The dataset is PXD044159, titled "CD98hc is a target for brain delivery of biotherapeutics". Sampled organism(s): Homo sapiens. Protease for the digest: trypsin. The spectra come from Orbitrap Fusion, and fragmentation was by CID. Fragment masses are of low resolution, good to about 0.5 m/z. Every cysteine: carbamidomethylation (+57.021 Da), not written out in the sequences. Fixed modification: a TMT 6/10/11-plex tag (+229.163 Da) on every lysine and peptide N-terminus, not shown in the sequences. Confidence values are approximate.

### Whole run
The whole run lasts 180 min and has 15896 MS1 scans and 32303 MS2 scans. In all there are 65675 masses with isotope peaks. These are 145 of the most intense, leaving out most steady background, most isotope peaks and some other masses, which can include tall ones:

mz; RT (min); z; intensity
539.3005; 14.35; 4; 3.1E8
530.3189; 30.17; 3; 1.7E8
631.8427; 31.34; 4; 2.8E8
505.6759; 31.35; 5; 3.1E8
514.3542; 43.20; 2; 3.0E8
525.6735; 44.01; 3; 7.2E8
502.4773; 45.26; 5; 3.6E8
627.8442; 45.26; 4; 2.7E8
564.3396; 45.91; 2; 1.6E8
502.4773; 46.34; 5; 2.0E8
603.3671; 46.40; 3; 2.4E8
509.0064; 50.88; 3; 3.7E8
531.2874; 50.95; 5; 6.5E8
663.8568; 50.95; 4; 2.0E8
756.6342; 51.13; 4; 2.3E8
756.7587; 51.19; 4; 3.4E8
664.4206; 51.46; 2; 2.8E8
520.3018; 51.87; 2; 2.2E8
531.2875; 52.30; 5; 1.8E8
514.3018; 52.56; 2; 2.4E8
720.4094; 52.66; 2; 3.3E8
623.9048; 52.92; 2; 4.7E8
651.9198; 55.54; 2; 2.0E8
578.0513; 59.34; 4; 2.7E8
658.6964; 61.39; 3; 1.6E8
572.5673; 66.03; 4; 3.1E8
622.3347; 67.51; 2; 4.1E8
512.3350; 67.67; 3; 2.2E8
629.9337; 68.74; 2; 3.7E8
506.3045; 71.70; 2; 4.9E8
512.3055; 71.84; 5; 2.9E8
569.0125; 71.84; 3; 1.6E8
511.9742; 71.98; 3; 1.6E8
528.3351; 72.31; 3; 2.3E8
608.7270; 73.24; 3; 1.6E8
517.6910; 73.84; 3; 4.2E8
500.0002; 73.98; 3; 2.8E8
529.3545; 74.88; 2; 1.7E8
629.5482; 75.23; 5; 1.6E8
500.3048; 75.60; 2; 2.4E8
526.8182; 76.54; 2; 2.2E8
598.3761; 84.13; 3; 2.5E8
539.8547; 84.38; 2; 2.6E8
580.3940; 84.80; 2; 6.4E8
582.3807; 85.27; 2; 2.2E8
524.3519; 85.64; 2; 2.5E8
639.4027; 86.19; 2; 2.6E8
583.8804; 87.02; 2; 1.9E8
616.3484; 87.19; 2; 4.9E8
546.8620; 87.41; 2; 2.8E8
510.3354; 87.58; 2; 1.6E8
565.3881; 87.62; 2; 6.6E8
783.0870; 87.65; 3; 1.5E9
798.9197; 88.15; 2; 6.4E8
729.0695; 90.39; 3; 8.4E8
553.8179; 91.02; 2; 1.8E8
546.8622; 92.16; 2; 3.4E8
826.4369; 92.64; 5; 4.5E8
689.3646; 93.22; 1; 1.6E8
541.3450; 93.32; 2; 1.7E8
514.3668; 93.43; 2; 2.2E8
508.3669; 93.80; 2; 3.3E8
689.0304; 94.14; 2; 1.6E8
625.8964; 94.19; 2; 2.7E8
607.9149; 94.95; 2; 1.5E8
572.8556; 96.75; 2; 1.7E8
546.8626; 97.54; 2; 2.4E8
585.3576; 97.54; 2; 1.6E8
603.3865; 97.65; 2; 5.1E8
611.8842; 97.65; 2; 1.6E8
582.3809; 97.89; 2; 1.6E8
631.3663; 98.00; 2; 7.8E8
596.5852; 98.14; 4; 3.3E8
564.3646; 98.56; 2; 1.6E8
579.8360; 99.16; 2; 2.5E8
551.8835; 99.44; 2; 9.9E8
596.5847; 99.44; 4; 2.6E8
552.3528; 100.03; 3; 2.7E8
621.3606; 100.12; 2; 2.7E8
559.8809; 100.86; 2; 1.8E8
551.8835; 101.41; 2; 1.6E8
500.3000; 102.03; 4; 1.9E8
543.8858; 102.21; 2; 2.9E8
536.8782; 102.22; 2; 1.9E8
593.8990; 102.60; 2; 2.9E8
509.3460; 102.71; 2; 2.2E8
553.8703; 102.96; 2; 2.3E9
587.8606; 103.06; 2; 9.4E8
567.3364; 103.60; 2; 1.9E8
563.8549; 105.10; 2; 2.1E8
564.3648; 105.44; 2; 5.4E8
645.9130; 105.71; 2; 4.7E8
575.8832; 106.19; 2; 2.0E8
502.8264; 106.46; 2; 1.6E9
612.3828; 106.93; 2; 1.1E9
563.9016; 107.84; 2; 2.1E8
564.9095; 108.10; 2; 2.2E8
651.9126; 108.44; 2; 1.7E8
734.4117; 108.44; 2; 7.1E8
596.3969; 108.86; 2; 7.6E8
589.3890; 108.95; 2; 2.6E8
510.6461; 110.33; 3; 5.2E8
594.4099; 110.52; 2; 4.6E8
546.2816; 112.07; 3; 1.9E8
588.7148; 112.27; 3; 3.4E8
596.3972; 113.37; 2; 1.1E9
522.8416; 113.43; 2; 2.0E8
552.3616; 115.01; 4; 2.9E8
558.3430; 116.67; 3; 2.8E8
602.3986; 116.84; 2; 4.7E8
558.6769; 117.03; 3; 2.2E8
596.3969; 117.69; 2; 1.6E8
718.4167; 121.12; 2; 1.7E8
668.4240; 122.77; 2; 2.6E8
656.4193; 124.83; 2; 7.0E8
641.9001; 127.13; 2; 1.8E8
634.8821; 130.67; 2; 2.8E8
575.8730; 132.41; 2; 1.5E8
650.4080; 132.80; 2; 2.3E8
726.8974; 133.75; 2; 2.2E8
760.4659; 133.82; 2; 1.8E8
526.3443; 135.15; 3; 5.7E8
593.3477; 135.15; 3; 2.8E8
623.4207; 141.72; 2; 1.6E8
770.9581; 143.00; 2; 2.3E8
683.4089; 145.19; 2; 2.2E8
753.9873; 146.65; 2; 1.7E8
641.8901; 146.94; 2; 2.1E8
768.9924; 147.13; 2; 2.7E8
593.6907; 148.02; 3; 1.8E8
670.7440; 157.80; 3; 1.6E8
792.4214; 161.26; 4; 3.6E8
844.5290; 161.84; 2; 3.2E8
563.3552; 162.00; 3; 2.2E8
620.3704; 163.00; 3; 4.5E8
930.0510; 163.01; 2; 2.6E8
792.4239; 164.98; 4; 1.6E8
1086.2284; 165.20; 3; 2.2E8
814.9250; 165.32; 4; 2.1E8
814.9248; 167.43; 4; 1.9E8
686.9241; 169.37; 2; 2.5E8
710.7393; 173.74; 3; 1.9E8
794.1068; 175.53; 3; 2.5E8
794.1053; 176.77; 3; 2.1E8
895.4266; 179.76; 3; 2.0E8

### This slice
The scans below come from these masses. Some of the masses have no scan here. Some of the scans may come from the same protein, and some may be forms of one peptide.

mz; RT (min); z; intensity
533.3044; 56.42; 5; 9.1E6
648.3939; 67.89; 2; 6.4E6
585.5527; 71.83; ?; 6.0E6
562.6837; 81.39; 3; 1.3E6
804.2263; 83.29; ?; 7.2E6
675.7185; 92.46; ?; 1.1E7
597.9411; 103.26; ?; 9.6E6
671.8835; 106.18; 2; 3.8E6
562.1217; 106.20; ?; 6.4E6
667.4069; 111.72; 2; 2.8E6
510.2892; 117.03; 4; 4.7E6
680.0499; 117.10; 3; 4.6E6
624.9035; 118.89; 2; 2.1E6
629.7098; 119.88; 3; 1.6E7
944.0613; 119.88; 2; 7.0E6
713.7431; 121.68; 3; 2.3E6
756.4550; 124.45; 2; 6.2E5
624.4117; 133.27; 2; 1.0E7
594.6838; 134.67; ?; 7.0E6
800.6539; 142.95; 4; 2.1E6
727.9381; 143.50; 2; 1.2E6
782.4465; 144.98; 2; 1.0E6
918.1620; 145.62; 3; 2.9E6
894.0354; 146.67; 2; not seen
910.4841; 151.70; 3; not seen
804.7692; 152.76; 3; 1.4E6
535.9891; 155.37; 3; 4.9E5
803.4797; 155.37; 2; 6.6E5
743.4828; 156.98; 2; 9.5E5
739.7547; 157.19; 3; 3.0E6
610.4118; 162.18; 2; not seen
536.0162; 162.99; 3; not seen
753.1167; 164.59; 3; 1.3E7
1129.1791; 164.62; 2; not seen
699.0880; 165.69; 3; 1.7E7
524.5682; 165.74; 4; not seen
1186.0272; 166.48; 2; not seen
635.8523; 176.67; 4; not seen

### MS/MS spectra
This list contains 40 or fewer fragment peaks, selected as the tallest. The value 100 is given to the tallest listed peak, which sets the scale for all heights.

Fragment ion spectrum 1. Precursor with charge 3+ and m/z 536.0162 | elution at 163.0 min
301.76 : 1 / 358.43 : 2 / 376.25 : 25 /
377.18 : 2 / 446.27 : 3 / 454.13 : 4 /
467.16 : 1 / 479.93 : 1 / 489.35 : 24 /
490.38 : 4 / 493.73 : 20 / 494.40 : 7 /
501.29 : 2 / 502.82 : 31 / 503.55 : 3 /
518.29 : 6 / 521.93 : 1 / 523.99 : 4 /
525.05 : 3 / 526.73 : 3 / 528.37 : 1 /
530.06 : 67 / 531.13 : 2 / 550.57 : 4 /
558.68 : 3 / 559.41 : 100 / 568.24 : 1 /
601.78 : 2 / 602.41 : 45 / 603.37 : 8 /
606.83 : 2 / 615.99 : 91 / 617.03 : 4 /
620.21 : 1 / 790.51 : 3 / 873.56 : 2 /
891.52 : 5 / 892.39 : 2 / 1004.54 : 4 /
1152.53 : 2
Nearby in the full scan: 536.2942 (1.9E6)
Peak labels:
376.25,y1+
489.35,y2+
602.41,y3+
873.56,y6+
790.51,b6+
891.52,b7+
446.27,b7++
1004.54,b8+
502.82,b8++
559.41,b9++
615.99,b10++
493.73,y7++ or b8-H2O++
530.06,p-H2O+++
490.38,y2+ M+1
603.37,y3+ M+1
892.39,b7+ M+1
Proposed sequence: FVGSLGTIIIK
ID confidence: very strong

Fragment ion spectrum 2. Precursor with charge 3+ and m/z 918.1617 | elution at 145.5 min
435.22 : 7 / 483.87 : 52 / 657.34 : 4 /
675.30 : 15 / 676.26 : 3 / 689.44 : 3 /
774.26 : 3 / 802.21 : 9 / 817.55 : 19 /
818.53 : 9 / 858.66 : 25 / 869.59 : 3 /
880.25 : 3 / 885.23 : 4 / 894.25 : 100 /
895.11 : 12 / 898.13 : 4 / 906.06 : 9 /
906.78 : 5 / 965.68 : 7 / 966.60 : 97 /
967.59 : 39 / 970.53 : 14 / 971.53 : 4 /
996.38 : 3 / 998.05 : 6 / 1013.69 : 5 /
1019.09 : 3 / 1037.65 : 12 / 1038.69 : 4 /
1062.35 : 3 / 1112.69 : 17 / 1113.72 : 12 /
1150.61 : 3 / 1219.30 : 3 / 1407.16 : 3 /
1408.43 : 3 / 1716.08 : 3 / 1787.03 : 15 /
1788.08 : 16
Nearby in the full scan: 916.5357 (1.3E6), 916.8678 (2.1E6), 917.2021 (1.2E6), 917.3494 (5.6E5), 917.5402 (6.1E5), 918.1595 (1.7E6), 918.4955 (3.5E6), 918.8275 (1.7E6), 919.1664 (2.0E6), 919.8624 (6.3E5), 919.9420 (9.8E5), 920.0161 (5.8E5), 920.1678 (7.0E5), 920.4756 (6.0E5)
Peak labels:
675.30,y4+
869.59,y6+
435.22,y6++
966.60,y7+
483.87,y7++
1037.65,y8+
1150.61,y9+
689.44,b4+
817.55,b5+
1013.69,b7+
1112.69,b8+
802.21,b12++
1716.08,b13+
858.66,b13++
1787.03,b14+
894.25,b14++
657.34,y4-H2O+
885.23,b14-H2O++
676.26,y4+ M+1
818.53,b5+ M+1
967.59,y7+ M+1
1038.69,y8+ M+1
1113.72,b8+ M+1
1788.08,b14+ M+1
Proposed sequence: MQSLQPVVSCGWLAPPPNGQK
ID confidence: strong

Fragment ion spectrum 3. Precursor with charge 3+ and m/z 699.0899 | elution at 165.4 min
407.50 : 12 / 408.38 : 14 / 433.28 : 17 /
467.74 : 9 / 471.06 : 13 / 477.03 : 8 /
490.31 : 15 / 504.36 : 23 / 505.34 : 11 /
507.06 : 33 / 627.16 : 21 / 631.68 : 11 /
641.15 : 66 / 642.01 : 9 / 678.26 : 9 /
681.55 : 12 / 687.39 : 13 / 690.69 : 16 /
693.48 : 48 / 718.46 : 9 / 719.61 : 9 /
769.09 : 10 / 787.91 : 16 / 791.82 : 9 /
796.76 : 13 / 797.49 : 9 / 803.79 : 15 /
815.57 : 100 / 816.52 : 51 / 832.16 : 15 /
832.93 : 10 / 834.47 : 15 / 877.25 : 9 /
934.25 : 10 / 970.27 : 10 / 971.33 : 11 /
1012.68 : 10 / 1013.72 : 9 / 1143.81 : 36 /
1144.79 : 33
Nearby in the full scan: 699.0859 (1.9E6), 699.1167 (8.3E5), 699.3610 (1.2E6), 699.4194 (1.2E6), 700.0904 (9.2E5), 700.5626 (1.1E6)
Peak labels:
433.28,y2+
504.36,y3+
718.46,y5+
815.57,y6+
408.38,y6++
477.03,y7++
803.79,y13++
877.25,y14++
490.31,b2+
1012.68,b7+
507.06,b7++
1143.81,b8+
641.15,b9++
796.76,b12++
832.16,b13++
797.49,y6-H2O+
693.48,p-H2O+++
816.52,y6+ M+1
Proposed sequence: LFPLIQAMHPTLAGK
ID confidence: very strong

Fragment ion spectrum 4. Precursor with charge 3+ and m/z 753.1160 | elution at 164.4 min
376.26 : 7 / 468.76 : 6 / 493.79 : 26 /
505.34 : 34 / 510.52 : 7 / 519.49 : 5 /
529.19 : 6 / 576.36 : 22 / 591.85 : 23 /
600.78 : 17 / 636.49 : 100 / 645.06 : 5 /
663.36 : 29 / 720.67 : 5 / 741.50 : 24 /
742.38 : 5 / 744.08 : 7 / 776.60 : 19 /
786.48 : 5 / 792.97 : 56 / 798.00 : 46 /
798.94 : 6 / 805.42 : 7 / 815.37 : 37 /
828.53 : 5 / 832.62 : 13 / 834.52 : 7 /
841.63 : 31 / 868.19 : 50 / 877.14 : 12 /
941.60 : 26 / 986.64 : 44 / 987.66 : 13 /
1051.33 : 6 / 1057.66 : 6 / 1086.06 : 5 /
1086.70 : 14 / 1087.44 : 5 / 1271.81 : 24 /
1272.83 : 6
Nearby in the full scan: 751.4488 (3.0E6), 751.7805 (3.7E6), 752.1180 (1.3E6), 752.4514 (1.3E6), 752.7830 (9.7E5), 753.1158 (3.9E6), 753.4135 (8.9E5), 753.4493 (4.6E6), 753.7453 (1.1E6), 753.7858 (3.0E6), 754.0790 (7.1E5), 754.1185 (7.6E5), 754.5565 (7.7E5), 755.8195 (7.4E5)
Peak labels:
376.26,y1+
505.34,y2+
576.36,y3+
663.36,y4+
776.60,y5+
986.64,y7+
493.79,y7++
1057.66,y8+
468.76,b6++
519.49,b7++
600.78,b8++
1271.81,b9+
636.49,b9++
741.50,b11++
798.00,b12++
841.63,b13++
877.14,b14++
941.60,b15++
591.85,b8-H2O++
832.62,b13-H2O++
868.19,b14-H2O++
987.66,y7+ M+1
1272.83,b9+ M+1
Proposed sequence: IHFPLVTYAPIISAEK
ID confidence: very strong

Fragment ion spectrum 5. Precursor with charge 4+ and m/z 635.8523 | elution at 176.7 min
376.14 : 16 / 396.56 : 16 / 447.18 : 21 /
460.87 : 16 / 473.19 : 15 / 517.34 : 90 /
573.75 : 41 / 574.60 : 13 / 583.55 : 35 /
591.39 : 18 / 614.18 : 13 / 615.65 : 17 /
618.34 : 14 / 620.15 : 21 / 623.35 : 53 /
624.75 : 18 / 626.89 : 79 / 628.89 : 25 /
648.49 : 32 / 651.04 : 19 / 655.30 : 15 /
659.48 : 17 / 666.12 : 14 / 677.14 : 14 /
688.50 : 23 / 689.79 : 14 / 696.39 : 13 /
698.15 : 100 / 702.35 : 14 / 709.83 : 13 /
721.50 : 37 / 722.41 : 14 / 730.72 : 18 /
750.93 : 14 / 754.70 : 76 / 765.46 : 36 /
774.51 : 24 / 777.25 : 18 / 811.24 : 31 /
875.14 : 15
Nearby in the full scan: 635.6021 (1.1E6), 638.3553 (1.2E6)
Peak labels:
648.49,y11++
698.15,y12++
754.70,y13++
811.24,y14++
875.14,y15++
721.50,b4+
591.39,y5-H2O+
722.41,b4+ M+1
Proposed sequence: CM(ox)ALAQLLVEQNFPAIAIHR
ID confidence: moderate

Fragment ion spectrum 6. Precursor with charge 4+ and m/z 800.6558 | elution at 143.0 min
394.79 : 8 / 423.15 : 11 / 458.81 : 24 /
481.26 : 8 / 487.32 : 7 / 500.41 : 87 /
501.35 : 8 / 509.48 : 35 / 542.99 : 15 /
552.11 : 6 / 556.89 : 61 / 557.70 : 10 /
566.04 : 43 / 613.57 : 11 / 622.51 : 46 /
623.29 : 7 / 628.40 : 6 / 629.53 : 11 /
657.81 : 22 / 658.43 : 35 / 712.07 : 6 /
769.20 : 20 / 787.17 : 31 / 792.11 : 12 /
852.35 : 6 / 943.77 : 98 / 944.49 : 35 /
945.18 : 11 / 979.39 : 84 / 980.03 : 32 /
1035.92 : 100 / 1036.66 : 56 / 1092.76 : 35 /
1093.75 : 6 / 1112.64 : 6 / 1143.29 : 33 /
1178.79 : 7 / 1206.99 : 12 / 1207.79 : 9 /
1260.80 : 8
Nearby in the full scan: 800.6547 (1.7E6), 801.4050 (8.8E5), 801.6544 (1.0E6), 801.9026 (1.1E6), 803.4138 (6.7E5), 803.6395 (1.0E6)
Peak labels:
487.32,y4+
943.77,y17++
629.53,y17+++
979.39,y18++
1035.92,y19++
1206.99,y23++
481.26,b3+
628.40,b4+
394.79,b5++
423.15,b6++
458.81,b7++
509.48,b8++
566.04,b9++
622.51,b10++
657.81,b11++
1112.64,b9-H2O+
613.57,b10-H2O++
Proposed sequence: GGHFCGATLIAPNFVMSAAHCVANVNVR
ID confidence: strong

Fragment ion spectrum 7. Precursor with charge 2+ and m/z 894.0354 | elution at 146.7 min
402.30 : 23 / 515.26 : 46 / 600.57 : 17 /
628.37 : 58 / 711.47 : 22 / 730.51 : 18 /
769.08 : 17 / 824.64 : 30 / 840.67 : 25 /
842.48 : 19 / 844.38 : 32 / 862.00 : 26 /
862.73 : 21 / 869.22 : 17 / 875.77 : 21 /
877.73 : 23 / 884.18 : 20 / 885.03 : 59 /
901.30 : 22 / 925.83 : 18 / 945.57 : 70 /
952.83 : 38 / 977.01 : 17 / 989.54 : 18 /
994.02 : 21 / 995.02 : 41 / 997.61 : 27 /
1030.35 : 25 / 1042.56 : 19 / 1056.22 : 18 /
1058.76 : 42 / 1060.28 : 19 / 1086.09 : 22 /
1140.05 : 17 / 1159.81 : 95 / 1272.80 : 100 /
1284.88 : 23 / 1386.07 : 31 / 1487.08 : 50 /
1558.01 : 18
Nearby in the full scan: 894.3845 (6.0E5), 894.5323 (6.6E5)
Peak labels:
730.51,y7+
844.38,y8+
945.57,y9+
1058.76,y10+
1159.81,y11+
1272.80,y12+
1386.07,y13+
1487.08,y14+
402.30,b2+
515.26,b3+
628.37,b4+
842.48,b6+
1284.88,b10+
711.47,b5-H2O+
824.64,b6-H2O+
925.83,b7-H2O+
600.57,a4+
885.03,p-H2O++
Proposed sequence: ATLITITNNIGSIAR
ID confidence: very strong

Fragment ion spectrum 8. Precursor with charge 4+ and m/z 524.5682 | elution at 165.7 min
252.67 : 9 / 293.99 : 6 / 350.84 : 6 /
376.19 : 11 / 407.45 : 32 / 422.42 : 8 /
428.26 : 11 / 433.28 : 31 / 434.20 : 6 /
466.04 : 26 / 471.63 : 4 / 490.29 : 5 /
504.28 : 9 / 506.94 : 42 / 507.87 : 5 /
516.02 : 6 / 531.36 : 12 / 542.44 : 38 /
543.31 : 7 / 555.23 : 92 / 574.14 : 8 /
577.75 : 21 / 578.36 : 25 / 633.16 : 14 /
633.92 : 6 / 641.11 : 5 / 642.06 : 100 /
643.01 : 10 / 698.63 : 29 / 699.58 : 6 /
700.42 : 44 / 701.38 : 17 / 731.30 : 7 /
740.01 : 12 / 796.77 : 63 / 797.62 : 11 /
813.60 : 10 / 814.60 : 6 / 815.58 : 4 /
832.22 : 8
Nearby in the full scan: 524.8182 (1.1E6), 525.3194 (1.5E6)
The same neutral mass as scan 3, in a different charge state and at about the same time. Recurring here: scan 3's b2+, b7++, b9++, b12++, b13++, y2+ and y3+.
Peak labels:
376.19,y1+
433.28,y2+
504.28,y3+
252.67,y3++
542.44,y8++
577.75,y9++
642.06,y10++
428.26,y10+++
698.63,y11++
466.04,y11+++
490.29,b2+
700.42,b4+
813.60,b5+
506.94,b7++
641.11,b9++
740.01,b11++
796.77,b12++
832.22,b13++
434.20,y2+ M+1
814.60,b5+ M+1
Proposed sequence: LFPLIQAMHPTLAGK
ID confidence: very strong

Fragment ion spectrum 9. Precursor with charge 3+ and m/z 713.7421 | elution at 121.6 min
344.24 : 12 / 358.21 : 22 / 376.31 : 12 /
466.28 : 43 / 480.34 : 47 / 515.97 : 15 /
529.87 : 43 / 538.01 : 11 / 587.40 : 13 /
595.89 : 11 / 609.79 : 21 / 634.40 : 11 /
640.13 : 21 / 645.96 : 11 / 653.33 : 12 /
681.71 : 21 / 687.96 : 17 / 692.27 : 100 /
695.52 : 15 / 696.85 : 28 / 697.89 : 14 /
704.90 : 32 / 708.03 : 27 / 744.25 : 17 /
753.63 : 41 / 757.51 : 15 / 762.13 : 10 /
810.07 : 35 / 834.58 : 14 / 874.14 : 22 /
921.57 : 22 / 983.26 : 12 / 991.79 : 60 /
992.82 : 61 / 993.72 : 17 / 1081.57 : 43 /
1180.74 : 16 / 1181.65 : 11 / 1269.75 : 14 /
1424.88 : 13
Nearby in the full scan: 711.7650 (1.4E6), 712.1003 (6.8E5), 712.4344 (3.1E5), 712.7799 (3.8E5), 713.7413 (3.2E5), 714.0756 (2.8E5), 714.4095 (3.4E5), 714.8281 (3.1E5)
Peak labels:
634.40,y5+
834.58,y7+
921.57,y8+
1081.57,y9+
1180.74,y10+
1424.88,y12+
587.40,b1+
358.21,b2++
480.34,b4++
529.87,b5++
609.79,b6++
653.33,b7++
696.85,b8++
753.63,b9++
810.07,b10++
874.14,b11++
983.26,b13++
376.31,y3-NH3+
687.96,b8-H2O++
708.03,p-H2O+++
1181.65,y10+ M+1
Proposed sequence: KQPFVCSSLLQFAR
ID confidence: very strong

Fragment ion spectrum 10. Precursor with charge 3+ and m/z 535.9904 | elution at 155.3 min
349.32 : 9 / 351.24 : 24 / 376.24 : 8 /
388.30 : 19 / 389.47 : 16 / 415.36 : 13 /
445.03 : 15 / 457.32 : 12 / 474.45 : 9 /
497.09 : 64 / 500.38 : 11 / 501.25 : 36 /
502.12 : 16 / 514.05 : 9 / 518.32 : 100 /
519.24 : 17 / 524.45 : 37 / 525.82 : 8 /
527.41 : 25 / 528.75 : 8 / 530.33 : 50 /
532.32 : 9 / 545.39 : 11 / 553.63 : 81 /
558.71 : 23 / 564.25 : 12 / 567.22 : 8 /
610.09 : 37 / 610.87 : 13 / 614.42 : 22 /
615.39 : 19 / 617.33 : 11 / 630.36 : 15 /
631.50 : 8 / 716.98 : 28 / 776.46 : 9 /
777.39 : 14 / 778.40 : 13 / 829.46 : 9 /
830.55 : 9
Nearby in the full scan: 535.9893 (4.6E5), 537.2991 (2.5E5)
Peak labels:
388.30,y3+
501.25,y4+
614.42,y5+
777.39,y6+
545.39,y9++
630.36,b4+
829.46,b6+
415.36,b6++
497.09,b7++
553.63,b8++
610.09,b9++
530.33,p-H2O+++
502.12,y4+ M+1
Proposed sequence: SISLAQYLINVR
ID confidence: very strong

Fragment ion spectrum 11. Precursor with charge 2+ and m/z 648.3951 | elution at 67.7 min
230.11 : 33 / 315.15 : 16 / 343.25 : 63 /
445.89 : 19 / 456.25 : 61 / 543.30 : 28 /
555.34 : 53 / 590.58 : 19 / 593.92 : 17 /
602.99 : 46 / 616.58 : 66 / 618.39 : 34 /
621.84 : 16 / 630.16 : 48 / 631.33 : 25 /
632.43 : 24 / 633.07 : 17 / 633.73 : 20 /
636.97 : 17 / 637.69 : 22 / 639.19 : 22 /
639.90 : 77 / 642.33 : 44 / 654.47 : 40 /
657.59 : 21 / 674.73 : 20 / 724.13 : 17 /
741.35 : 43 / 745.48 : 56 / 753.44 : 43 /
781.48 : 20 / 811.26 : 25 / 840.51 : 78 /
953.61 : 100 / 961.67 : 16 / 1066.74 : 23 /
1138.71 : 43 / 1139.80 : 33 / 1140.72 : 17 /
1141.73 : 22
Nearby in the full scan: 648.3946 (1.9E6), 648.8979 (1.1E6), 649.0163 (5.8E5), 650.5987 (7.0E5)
Peak labels:
543.30,y4+
642.33,y5+
741.35,y6+
840.51,y7+
953.61,y8+
343.25,b1+
456.25,b2+
555.34,b3+
654.47,b4+
753.44,b5+
445.89,b6++
961.67,b7+
315.15,a1+
639.19,p-H2O++
Proposed sequence: LIVVVHACR
ID confidence: very strong

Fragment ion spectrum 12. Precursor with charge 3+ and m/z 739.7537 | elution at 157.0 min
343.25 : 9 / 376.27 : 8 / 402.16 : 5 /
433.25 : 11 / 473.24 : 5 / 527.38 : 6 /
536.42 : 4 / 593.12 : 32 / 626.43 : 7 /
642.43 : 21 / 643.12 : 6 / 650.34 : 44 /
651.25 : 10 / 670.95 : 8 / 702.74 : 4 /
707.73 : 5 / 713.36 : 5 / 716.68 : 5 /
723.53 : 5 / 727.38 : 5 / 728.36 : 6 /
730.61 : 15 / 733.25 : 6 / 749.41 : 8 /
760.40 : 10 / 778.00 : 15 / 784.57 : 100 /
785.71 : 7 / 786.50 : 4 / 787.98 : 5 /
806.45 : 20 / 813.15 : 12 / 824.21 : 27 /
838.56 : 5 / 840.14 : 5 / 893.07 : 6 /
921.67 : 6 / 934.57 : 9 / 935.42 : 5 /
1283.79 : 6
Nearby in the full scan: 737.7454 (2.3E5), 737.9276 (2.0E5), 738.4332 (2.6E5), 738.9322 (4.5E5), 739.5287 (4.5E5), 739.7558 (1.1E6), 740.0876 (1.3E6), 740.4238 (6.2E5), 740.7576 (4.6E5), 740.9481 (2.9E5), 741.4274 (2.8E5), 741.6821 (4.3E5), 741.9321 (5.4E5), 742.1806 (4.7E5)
Peak labels:
376.27,y1+
433.25,y2+
650.34,y4+
749.41,y5+
934.57,y7+
343.25,b1+
536.42,b8++
593.12,b9++
1283.79,b10+
642.43,b10++
670.95,b11++
784.57,b13++
813.15,b14++
893.07,b15++
921.67,b16++
527.38,b8-H2O++
651.25,y4+ M+1
935.42,y7+ M+1
Proposed sequence: IPTGQLTMIVGQVGCGK
ID confidence: very strong

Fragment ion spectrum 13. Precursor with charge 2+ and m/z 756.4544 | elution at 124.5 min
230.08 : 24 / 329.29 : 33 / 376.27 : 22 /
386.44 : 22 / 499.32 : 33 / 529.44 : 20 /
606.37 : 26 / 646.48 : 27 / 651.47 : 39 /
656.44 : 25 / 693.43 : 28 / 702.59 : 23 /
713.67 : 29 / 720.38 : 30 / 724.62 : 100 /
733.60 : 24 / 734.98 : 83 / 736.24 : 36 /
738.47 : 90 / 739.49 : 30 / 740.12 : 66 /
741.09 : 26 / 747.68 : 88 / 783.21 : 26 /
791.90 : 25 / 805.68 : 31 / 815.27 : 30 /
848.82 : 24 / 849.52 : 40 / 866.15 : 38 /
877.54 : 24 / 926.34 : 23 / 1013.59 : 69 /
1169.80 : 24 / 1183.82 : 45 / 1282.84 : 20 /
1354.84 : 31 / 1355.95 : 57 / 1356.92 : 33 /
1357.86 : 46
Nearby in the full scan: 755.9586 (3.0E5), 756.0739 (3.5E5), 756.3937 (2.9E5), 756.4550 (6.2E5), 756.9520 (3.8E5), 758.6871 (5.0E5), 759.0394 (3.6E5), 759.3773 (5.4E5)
Peak labels:
376.27,y1+
651.47,y3+
738.47,y4+
1013.59,y6+
1183.82,y8+
329.29,b1+
386.44,b2+
499.32,b3+
646.48,b4+
747.68,p-H2O++
739.49,y4+ M+1
Proposed sequence: VGIFQSFQK
ID confidence: very strong

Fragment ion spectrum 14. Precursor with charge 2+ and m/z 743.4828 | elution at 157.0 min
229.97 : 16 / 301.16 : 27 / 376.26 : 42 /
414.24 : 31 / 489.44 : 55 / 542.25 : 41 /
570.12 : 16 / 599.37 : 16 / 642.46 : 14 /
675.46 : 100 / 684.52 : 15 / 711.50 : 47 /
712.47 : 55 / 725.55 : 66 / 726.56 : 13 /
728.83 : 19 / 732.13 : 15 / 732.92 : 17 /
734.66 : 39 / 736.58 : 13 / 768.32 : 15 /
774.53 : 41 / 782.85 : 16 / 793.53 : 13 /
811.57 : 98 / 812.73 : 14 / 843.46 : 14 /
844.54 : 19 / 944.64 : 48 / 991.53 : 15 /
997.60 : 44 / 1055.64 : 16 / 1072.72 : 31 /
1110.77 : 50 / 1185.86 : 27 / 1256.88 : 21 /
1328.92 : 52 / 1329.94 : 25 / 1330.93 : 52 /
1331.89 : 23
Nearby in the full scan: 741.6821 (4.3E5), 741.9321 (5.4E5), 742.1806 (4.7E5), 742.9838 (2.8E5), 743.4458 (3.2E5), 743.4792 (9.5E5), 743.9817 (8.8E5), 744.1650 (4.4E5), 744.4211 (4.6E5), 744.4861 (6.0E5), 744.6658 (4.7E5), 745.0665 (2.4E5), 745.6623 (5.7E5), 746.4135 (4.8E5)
Peak labels:
376.26,y1+
489.44,y2+
675.46,y3+
774.53,y4+
944.64,y6+
1072.72,y7+
1185.86,y8+
301.16,b1+
414.24,b2+
542.25,b3+
599.37,b4+
712.47,b5+
811.57,b6+
997.60,b7+
1110.77,b8+
1055.64,y7-NH3+
793.53,b6-H2O+
684.52,a5+
734.66,p-H2O++
812.73,b6+ M+1
Proposed sequence: ALQGLVWLK
ID confidence: very strong

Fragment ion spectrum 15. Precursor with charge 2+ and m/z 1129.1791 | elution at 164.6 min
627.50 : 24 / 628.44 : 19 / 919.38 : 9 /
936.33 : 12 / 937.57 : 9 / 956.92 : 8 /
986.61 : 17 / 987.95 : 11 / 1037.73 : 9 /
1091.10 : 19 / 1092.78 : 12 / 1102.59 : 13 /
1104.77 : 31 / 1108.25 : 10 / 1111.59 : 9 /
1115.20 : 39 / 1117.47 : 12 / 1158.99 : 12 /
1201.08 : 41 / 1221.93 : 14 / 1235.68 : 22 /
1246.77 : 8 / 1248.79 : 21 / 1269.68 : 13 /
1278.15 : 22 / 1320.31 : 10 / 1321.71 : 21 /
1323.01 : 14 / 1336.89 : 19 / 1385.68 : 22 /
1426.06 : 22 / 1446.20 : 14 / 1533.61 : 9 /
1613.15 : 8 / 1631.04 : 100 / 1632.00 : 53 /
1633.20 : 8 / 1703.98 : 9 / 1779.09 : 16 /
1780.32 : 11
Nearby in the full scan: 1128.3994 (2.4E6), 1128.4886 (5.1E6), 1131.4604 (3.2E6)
Peak labels:
986.61,y7+
1321.71,y10+
1631.04,y13+
627.50,b3+
1037.73,b7+
1201.08,b8+
1613.15,y13-H2O+
1632.00,y13+ M+1
Proposed sequence: IHFPLVTYAPIISAEK
ID confidence: strong

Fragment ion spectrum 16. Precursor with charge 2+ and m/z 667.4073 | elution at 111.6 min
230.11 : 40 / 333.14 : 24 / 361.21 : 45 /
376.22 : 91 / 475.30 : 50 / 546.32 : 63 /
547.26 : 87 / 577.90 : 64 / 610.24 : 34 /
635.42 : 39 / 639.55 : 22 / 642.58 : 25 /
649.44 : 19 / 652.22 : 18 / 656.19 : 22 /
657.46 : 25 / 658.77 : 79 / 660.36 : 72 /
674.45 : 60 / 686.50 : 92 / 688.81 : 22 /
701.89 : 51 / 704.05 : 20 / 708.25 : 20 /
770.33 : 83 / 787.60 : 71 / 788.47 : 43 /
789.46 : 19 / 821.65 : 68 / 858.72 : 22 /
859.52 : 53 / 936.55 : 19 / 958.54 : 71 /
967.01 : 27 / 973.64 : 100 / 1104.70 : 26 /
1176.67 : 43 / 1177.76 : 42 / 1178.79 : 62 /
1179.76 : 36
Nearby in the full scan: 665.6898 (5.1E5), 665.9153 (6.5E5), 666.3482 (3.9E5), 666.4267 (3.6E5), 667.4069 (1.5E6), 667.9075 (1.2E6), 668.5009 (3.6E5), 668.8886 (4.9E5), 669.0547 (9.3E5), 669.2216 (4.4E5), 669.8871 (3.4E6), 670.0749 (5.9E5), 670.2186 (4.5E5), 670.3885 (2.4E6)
Peak labels:
376.22,y1+
475.30,y2+
546.32,y3+
674.45,y4+
787.60,y5+
973.64,y6+
361.21,b1+
547.26,b2+
660.36,b3+
859.52,b5+
958.54,b6+
657.46,y4-NH3+
333.14,a1+
658.77,p-H2O++
Proposed sequence: MWIQAVK
ID confidence: very strong

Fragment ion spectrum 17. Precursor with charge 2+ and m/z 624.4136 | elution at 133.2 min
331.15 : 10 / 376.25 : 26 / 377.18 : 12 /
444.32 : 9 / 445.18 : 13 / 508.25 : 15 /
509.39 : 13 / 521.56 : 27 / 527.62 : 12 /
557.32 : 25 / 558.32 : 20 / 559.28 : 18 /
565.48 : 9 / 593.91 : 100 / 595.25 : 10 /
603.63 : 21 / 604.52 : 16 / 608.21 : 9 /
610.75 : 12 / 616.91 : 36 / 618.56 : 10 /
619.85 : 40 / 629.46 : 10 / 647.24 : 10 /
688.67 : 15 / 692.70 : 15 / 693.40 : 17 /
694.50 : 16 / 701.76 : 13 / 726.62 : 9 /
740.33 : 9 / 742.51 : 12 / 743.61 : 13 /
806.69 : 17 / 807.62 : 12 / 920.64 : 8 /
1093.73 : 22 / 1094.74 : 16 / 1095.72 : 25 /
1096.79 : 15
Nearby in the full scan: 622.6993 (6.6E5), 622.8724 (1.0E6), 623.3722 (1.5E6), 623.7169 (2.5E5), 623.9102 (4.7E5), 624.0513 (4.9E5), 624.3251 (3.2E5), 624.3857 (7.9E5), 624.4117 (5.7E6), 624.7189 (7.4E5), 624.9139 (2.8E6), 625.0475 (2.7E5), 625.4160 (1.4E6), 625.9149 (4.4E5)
Peak labels: no assignments
Proposed sequence: no peptide assigned

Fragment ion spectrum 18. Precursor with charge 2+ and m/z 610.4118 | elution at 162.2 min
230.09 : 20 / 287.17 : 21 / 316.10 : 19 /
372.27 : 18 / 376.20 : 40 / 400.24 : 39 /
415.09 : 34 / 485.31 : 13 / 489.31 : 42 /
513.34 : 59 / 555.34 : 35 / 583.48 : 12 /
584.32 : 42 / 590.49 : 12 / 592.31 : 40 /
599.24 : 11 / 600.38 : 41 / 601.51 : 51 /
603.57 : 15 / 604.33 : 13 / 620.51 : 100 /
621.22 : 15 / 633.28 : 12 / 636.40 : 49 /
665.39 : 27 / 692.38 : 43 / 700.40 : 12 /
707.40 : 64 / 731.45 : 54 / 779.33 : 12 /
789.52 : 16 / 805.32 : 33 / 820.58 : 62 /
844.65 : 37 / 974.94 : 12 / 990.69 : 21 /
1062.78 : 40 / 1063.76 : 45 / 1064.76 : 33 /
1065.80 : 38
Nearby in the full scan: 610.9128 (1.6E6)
Peak labels:
376.20,y1+
489.31,y2+
636.40,y3+
707.40,y4+
820.58,y5+
287.17,b1+
400.24,b2+
513.34,b3+
584.32,b4+
731.45,b5+
844.65,b6+
372.27,a2+
485.31,a3+
601.51,p-H2O++
Proposed sequence: GLLAFLK
ID confidence: very strong

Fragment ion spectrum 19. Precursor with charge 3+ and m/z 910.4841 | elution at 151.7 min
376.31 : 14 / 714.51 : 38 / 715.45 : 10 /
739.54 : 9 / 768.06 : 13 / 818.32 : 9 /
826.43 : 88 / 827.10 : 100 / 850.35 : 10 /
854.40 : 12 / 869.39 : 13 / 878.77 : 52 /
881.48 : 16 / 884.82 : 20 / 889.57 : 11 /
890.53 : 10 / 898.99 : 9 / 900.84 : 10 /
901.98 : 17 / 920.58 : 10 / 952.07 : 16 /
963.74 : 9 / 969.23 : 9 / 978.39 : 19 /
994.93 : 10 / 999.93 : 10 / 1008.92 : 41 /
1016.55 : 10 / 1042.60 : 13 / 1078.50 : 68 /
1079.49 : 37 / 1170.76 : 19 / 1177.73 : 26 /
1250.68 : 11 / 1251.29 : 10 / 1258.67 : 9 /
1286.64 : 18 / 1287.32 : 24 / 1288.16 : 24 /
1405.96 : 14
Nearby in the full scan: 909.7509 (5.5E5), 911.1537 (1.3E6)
Peak labels:
376.31,y1+
714.51,y4+
826.43,y12++
978.39,y15++
1170.76,y18++
1078.50,b7+
739.54,b10++
952.07,b14++
1008.92,b15++
1177.73,b18++
969.23,y15-H2O++
715.45,y4+ M+1
1079.49,b7+ M+1
Proposed sequence: CWAQGMDGWRPLQSIPQLK
ID confidence: very strong

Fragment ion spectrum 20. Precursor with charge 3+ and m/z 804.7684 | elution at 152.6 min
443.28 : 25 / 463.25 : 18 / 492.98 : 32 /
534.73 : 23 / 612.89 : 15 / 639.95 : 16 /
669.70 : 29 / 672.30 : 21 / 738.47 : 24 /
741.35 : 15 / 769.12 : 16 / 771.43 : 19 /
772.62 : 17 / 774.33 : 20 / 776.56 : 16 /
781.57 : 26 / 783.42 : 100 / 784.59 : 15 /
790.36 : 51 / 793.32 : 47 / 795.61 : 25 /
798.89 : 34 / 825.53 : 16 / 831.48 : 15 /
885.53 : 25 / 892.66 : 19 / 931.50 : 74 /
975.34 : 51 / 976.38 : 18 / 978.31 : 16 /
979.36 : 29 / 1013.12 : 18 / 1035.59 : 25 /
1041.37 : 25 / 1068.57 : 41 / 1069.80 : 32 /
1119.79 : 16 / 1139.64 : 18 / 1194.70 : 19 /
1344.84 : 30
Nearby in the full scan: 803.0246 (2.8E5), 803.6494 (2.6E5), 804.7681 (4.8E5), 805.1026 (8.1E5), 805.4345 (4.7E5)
Peak labels:
672.30,y6+
771.43,y7+
931.50,y8+
1068.57,y9+
534.73,y9++
1139.64,y10+
979.36,y18++
1035.59,y19++
738.47,b5+
885.53,b6+
443.28,b6++
492.98,b7++
1344.84,b11+
741.35,b12++
1013.12,b17++
1119.79,b19++
798.89,p-H2O+++
Proposed sequence: LIAPNFVMSAAHCVANVNVR
ID confidence: very strong

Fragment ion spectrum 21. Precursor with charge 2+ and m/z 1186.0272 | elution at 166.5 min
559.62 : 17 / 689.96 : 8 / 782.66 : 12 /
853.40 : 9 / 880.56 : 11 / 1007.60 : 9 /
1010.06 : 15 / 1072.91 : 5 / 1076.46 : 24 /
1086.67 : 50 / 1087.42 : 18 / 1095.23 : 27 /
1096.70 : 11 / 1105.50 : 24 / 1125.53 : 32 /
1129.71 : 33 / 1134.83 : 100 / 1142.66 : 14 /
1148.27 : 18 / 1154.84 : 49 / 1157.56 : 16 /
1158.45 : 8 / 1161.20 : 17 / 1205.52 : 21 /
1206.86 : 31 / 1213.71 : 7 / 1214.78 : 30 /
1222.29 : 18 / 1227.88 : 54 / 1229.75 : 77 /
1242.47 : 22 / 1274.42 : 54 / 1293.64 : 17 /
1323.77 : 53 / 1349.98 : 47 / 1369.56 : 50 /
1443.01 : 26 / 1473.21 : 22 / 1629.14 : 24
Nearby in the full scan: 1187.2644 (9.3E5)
Peak labels: no assignments
Proposed sequence: unassigned

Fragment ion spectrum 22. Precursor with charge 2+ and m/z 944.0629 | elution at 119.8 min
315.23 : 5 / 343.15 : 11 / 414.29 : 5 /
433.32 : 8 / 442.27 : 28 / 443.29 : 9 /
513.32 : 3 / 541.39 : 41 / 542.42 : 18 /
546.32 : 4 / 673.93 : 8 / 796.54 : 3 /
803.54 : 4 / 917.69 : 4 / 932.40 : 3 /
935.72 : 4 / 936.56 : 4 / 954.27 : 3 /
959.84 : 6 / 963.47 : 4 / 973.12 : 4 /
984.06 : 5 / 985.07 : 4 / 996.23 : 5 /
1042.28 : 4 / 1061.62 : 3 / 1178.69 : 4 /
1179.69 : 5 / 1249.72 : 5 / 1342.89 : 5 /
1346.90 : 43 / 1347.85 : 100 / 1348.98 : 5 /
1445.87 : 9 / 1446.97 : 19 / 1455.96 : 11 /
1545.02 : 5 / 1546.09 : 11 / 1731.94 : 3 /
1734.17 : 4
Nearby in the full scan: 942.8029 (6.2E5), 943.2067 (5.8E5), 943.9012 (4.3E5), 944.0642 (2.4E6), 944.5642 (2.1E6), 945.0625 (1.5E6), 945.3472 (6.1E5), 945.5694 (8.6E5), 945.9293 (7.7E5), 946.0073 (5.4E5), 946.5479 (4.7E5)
Peak labels:
433.32,y2+
803.54,y6+
963.47,y7+
1178.69,y9+
1249.72,y10+
1346.90,y11+
673.93,y11++
1445.87,y12+
1545.02,y13+
343.15,b1+
442.27,b2+
541.39,b3+
796.54,b6+
315.23,a1+
414.29,a2+
513.32,a3+
443.29,b2+ M+1
542.42,b3+ M+1
Proposed sequence: LVVPASQCGSLIGK
ID confidence: very strong

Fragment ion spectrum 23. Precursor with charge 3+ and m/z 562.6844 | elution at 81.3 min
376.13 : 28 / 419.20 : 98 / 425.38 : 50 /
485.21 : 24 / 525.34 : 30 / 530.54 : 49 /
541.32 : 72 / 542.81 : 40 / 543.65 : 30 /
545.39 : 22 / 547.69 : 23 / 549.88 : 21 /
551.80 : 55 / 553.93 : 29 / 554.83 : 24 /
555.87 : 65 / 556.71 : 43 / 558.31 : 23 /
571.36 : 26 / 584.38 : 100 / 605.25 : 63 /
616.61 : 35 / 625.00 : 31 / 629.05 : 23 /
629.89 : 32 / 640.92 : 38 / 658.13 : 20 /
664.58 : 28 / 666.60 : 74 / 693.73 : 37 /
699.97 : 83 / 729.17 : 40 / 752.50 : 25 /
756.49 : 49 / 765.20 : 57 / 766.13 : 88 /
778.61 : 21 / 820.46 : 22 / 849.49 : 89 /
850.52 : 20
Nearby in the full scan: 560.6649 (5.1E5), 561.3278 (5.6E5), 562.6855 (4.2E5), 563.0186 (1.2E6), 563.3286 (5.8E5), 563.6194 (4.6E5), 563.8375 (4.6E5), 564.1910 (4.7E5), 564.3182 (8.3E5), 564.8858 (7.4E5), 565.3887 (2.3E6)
Peak labels:
752.50,y8+
849.49,y9+
425.38,y9++
658.13,y13++
693.73,y14++
485.21,b3+
664.58,b12++
699.97,b13++
756.49,b14++
820.46,b6-NH3+
551.80,y11++ or b9++
584.38,y6+ or b4+
850.52,y9+ M+1
Proposed sequence: AALVPRPPAPAGALR
ID confidence: very strong

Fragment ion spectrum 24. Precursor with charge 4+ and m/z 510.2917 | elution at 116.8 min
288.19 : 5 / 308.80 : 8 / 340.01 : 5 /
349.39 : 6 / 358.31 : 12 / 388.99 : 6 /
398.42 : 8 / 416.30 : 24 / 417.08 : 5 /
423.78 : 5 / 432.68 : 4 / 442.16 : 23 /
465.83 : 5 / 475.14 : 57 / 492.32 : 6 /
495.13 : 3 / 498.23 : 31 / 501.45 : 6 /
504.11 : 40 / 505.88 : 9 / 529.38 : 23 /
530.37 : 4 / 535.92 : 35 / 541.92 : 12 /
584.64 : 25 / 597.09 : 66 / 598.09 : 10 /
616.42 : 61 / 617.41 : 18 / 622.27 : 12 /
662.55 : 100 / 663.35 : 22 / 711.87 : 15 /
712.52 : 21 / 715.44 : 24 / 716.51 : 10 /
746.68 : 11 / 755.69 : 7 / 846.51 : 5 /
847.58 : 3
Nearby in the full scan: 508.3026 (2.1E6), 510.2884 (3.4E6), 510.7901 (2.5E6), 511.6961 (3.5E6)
Peak labels:
288.19,y2+
416.30,y3+
529.38,y4+
616.42,y5+
308.80,y5++
715.44,y6+
358.31,y6++
846.51,y7+
423.78,y7++
597.09,b8++
662.55,b9++
442.16,b9+++
711.87,b10++
755.69,b11++
504.11,b11+++
541.92,b12+++
584.64,b13+++
622.27,b14+++
746.68,b11-H2O++
475.14,b10+++ or b6++
505.88,p-H2O++++
530.37,y4+ M+1
617.41,y5+ M+1
716.51,y6+ M+1
847.58,y7+ M+1
Proposed sequence: ARPHAWPFMVSLQLR
ID confidence: very strong

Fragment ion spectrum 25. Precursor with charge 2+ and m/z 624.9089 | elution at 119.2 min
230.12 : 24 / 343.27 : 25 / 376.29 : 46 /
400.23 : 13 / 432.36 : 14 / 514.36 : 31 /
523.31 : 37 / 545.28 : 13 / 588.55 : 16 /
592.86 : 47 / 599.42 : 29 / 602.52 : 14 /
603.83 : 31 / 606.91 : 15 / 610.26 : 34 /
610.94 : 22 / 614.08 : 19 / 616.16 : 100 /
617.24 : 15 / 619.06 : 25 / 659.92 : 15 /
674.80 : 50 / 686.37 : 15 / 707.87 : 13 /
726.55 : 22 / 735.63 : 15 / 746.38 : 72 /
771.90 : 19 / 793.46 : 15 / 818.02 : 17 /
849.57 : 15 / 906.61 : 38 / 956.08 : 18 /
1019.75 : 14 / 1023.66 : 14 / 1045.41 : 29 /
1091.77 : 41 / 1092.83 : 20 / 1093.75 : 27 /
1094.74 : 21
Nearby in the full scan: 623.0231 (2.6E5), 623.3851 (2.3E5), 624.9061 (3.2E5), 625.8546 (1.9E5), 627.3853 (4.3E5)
Peak labels:
376.29,y1+
588.55,y3+
735.63,y4+
849.57,y5+
906.61,y6+
343.27,b1+
400.23,b2+
514.36,b3+
616.16,p-H2O++
Proposed sequence: IGNFIVK
ID confidence: moderate

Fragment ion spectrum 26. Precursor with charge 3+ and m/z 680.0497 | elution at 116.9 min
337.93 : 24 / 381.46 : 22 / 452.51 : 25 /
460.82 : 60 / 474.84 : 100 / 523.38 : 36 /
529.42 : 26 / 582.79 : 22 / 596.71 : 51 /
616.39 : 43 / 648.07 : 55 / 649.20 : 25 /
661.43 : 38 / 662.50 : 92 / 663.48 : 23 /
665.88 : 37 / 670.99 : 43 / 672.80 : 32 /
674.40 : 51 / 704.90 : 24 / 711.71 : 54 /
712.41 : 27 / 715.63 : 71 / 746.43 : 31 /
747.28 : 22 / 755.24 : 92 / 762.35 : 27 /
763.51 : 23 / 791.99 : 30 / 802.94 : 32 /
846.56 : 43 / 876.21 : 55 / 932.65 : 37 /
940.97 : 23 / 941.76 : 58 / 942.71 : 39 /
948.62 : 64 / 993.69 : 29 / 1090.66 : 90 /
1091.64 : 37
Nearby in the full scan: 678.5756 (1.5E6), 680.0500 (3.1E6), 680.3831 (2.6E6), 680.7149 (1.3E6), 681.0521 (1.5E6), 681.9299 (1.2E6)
Same neutral mass as scan 24, at another charge and at about the same time. The peaks in common include scan 24's b8++, b9++, y4+, y5+, y6+ and y7+.
Peak labels:
529.42,y4+
616.39,y5+
715.63,y6+
846.56,y7+
993.69,y8+
1090.66,y9+
948.62,b6+
474.84,b6++
523.38,b7++
596.71,b8++
662.50,b9++
876.21,b13++
932.65,b14++
1091.64,y9+ M+1
Proposed sequence: ARPHAWPFMVSLQLR
ID confidence: very strong

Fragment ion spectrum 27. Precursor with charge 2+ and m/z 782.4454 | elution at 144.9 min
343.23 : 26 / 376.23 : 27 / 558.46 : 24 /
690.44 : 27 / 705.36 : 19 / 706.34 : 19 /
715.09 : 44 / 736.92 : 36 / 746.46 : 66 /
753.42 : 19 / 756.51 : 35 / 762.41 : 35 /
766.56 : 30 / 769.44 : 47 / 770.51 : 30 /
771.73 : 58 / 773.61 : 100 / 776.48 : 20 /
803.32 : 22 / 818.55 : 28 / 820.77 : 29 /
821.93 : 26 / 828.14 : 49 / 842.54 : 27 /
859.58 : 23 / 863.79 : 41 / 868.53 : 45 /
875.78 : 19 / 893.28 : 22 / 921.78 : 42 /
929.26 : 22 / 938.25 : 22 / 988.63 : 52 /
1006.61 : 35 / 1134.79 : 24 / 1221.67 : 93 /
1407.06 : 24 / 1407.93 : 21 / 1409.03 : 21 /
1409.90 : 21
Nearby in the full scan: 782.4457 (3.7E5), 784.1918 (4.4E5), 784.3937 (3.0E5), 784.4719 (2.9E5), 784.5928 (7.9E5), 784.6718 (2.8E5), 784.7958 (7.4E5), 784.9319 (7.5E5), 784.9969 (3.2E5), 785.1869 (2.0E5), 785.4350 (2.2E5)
Peak labels:
746.46,y6+
859.58,y7+
1006.61,y8+
1134.79,y9+
1221.67,y10+
343.23,b1+
558.46,b3+
705.36,b4+
818.55,b5+
988.63,b7+
842.54,y7-NH3+
773.61,p-H2O++
Proposed sequence: ISQFLGICIQR
ID confidence: very strong

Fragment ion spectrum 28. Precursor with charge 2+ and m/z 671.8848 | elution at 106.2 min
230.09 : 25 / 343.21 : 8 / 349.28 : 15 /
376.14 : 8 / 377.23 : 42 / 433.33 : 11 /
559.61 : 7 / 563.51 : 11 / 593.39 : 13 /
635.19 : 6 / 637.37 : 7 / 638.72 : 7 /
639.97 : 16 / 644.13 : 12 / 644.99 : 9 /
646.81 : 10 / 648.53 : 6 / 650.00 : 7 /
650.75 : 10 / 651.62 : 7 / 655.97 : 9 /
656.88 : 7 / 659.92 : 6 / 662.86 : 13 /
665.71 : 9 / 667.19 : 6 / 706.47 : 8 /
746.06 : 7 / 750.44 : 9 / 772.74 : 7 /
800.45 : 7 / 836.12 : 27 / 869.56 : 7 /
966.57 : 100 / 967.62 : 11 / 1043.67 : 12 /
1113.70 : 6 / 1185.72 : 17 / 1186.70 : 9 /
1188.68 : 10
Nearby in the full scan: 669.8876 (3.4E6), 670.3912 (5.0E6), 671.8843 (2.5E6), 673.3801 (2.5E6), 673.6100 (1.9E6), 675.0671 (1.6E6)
Peak labels:
433.33,y2+
593.39,y3+
706.47,y4+
869.56,y5+
966.57,y6+
377.23,b1+
637.37,b3+
750.44,b4+
349.28,a1+
662.86,p-H2O++
Proposed sequence: FPYLCGK
ID confidence: very strong

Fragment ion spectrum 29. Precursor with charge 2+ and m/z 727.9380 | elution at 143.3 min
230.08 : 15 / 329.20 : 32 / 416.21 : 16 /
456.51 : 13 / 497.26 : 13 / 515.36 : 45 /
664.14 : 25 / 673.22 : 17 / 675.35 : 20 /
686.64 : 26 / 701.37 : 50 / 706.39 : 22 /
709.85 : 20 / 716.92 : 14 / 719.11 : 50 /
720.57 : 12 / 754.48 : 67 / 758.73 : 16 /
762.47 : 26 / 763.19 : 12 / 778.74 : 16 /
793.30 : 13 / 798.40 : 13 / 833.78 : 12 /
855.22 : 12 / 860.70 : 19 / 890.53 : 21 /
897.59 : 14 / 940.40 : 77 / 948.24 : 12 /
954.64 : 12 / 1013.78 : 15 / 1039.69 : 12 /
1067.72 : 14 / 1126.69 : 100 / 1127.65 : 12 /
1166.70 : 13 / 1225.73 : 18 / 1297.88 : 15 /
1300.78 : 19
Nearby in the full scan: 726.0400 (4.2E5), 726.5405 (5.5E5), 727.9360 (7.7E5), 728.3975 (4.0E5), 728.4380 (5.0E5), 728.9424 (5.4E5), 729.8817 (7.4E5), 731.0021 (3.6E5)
Peak labels:
754.48,y8+
940.40,y9+
1039.69,y10+
1126.69,y11+
329.20,b1+
416.21,b2+
515.36,b3+
701.37,b4+
798.40,b5+
897.59,b6+
954.64,b7+
1067.72,b8+
1166.70,b9+
497.26,b3-H2O+
719.11,p-H2O++
1127.65,y11+ M+1
Proposed sequence: VSVWPVGLVGGR
ID confidence: very strong

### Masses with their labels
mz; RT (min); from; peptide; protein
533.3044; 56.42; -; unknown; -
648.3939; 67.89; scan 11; LIVVVHACR; ESYT2
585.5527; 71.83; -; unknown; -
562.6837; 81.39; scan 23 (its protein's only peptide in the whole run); AALVPRPPAPAGALR; KCNAB3 (rests on one peptide)
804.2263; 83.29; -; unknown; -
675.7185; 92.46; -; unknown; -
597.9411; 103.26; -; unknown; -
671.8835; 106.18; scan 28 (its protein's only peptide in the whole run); FPYLCGK; SLC6A1 (rests on one peptide)
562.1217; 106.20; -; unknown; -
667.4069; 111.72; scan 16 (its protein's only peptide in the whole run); MWIQAVK; TJP2 (or a close relative) (rests on one peptide)
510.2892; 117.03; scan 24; ARPHAWPFMVSLQLR; ELANE
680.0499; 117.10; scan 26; ARPHAWPFMVSLQLR; ELANE
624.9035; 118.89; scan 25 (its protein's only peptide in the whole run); IGNFIVK (uncertain); SORD, if the peptide is right (rests on one peptide)
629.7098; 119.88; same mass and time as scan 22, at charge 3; LVVPASQCGSLIGK; PCBP2 (or a close relative)
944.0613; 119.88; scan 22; LVVPASQCGSLIGK; PCBP2 (or a close relative)
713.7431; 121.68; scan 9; KQPFVCSSLLQFAR; SUPV3L1
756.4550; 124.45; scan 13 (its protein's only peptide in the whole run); VGIFQSFQK; DDX28 (rests on one peptide)
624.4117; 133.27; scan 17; unknown; -
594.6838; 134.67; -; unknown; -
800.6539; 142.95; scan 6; GGHFCGATLIAPNFVMSAAHCVANVNVR; ELANE
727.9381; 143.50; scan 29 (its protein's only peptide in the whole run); VSVWPVGLVGGR; B3GAT2 (rests on one peptide)
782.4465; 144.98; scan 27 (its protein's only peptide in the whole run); ISQFLGICIQR; MRPL19 (rests on one peptide)
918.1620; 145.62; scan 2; MQSLQPVVSCGWLAPPPNGQK; SUSD2
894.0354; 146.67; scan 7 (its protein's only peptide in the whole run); ATLITITNNIGSIAR; PANK2 (rests on one peptide)
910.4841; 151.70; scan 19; CWAQGMDGWRPLQSIPQLK; DNAJC13
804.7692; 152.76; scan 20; LIAPNFVMSAAHCVANVNVR; ELANE
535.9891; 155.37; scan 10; SISLAQYLINVR; PCBP2
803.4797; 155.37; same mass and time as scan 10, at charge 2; SISLAQYLINVR; PCBP2
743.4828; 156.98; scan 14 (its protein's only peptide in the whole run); ALQGLVWLK; RUFY2 (rests on one peptide)
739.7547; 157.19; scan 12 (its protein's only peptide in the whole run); IPTGQLTMIVGQVGCGK; ABCC9 (rests on one peptide)
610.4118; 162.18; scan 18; GLLAFLK; AGPAT3
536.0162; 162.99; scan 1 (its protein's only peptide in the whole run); FVGSLGTIIIK; MTMR9 (rests on one peptide)
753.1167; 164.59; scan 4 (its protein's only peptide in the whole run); IHFPLVTYAPIISAEK; TUBA8 (rests on one peptide)
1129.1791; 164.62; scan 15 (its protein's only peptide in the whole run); IHFPLVTYAPIISAEK; TUBA8 (rests on one peptide)
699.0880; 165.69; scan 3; LFPLIQAMHPTLAGK; PABPC1 (or a close relative)
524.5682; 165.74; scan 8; LFPLIQAMHPTLAGK; PABPC1 (or a close relative)
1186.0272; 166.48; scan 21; unknown; -
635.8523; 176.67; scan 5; CM(ox)ALAQLLVEQNFPAIAIHR (uncertain); DDX39A, if the peptide is right

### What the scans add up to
- Scans 6, 20, 24 and 26: 3 peptides of Neutrophil elastase (ELANE, P08246). These scans cover residues 36-78 of its 267 residues.
- Scans 10 and 22: 2 peptides of Poly(rC)-binding protein 2 (PCBP2, Q15366). These scans cover residues 102-115 and 343-354 of its 365 residues. 1 of the peptides could also come from a close relative.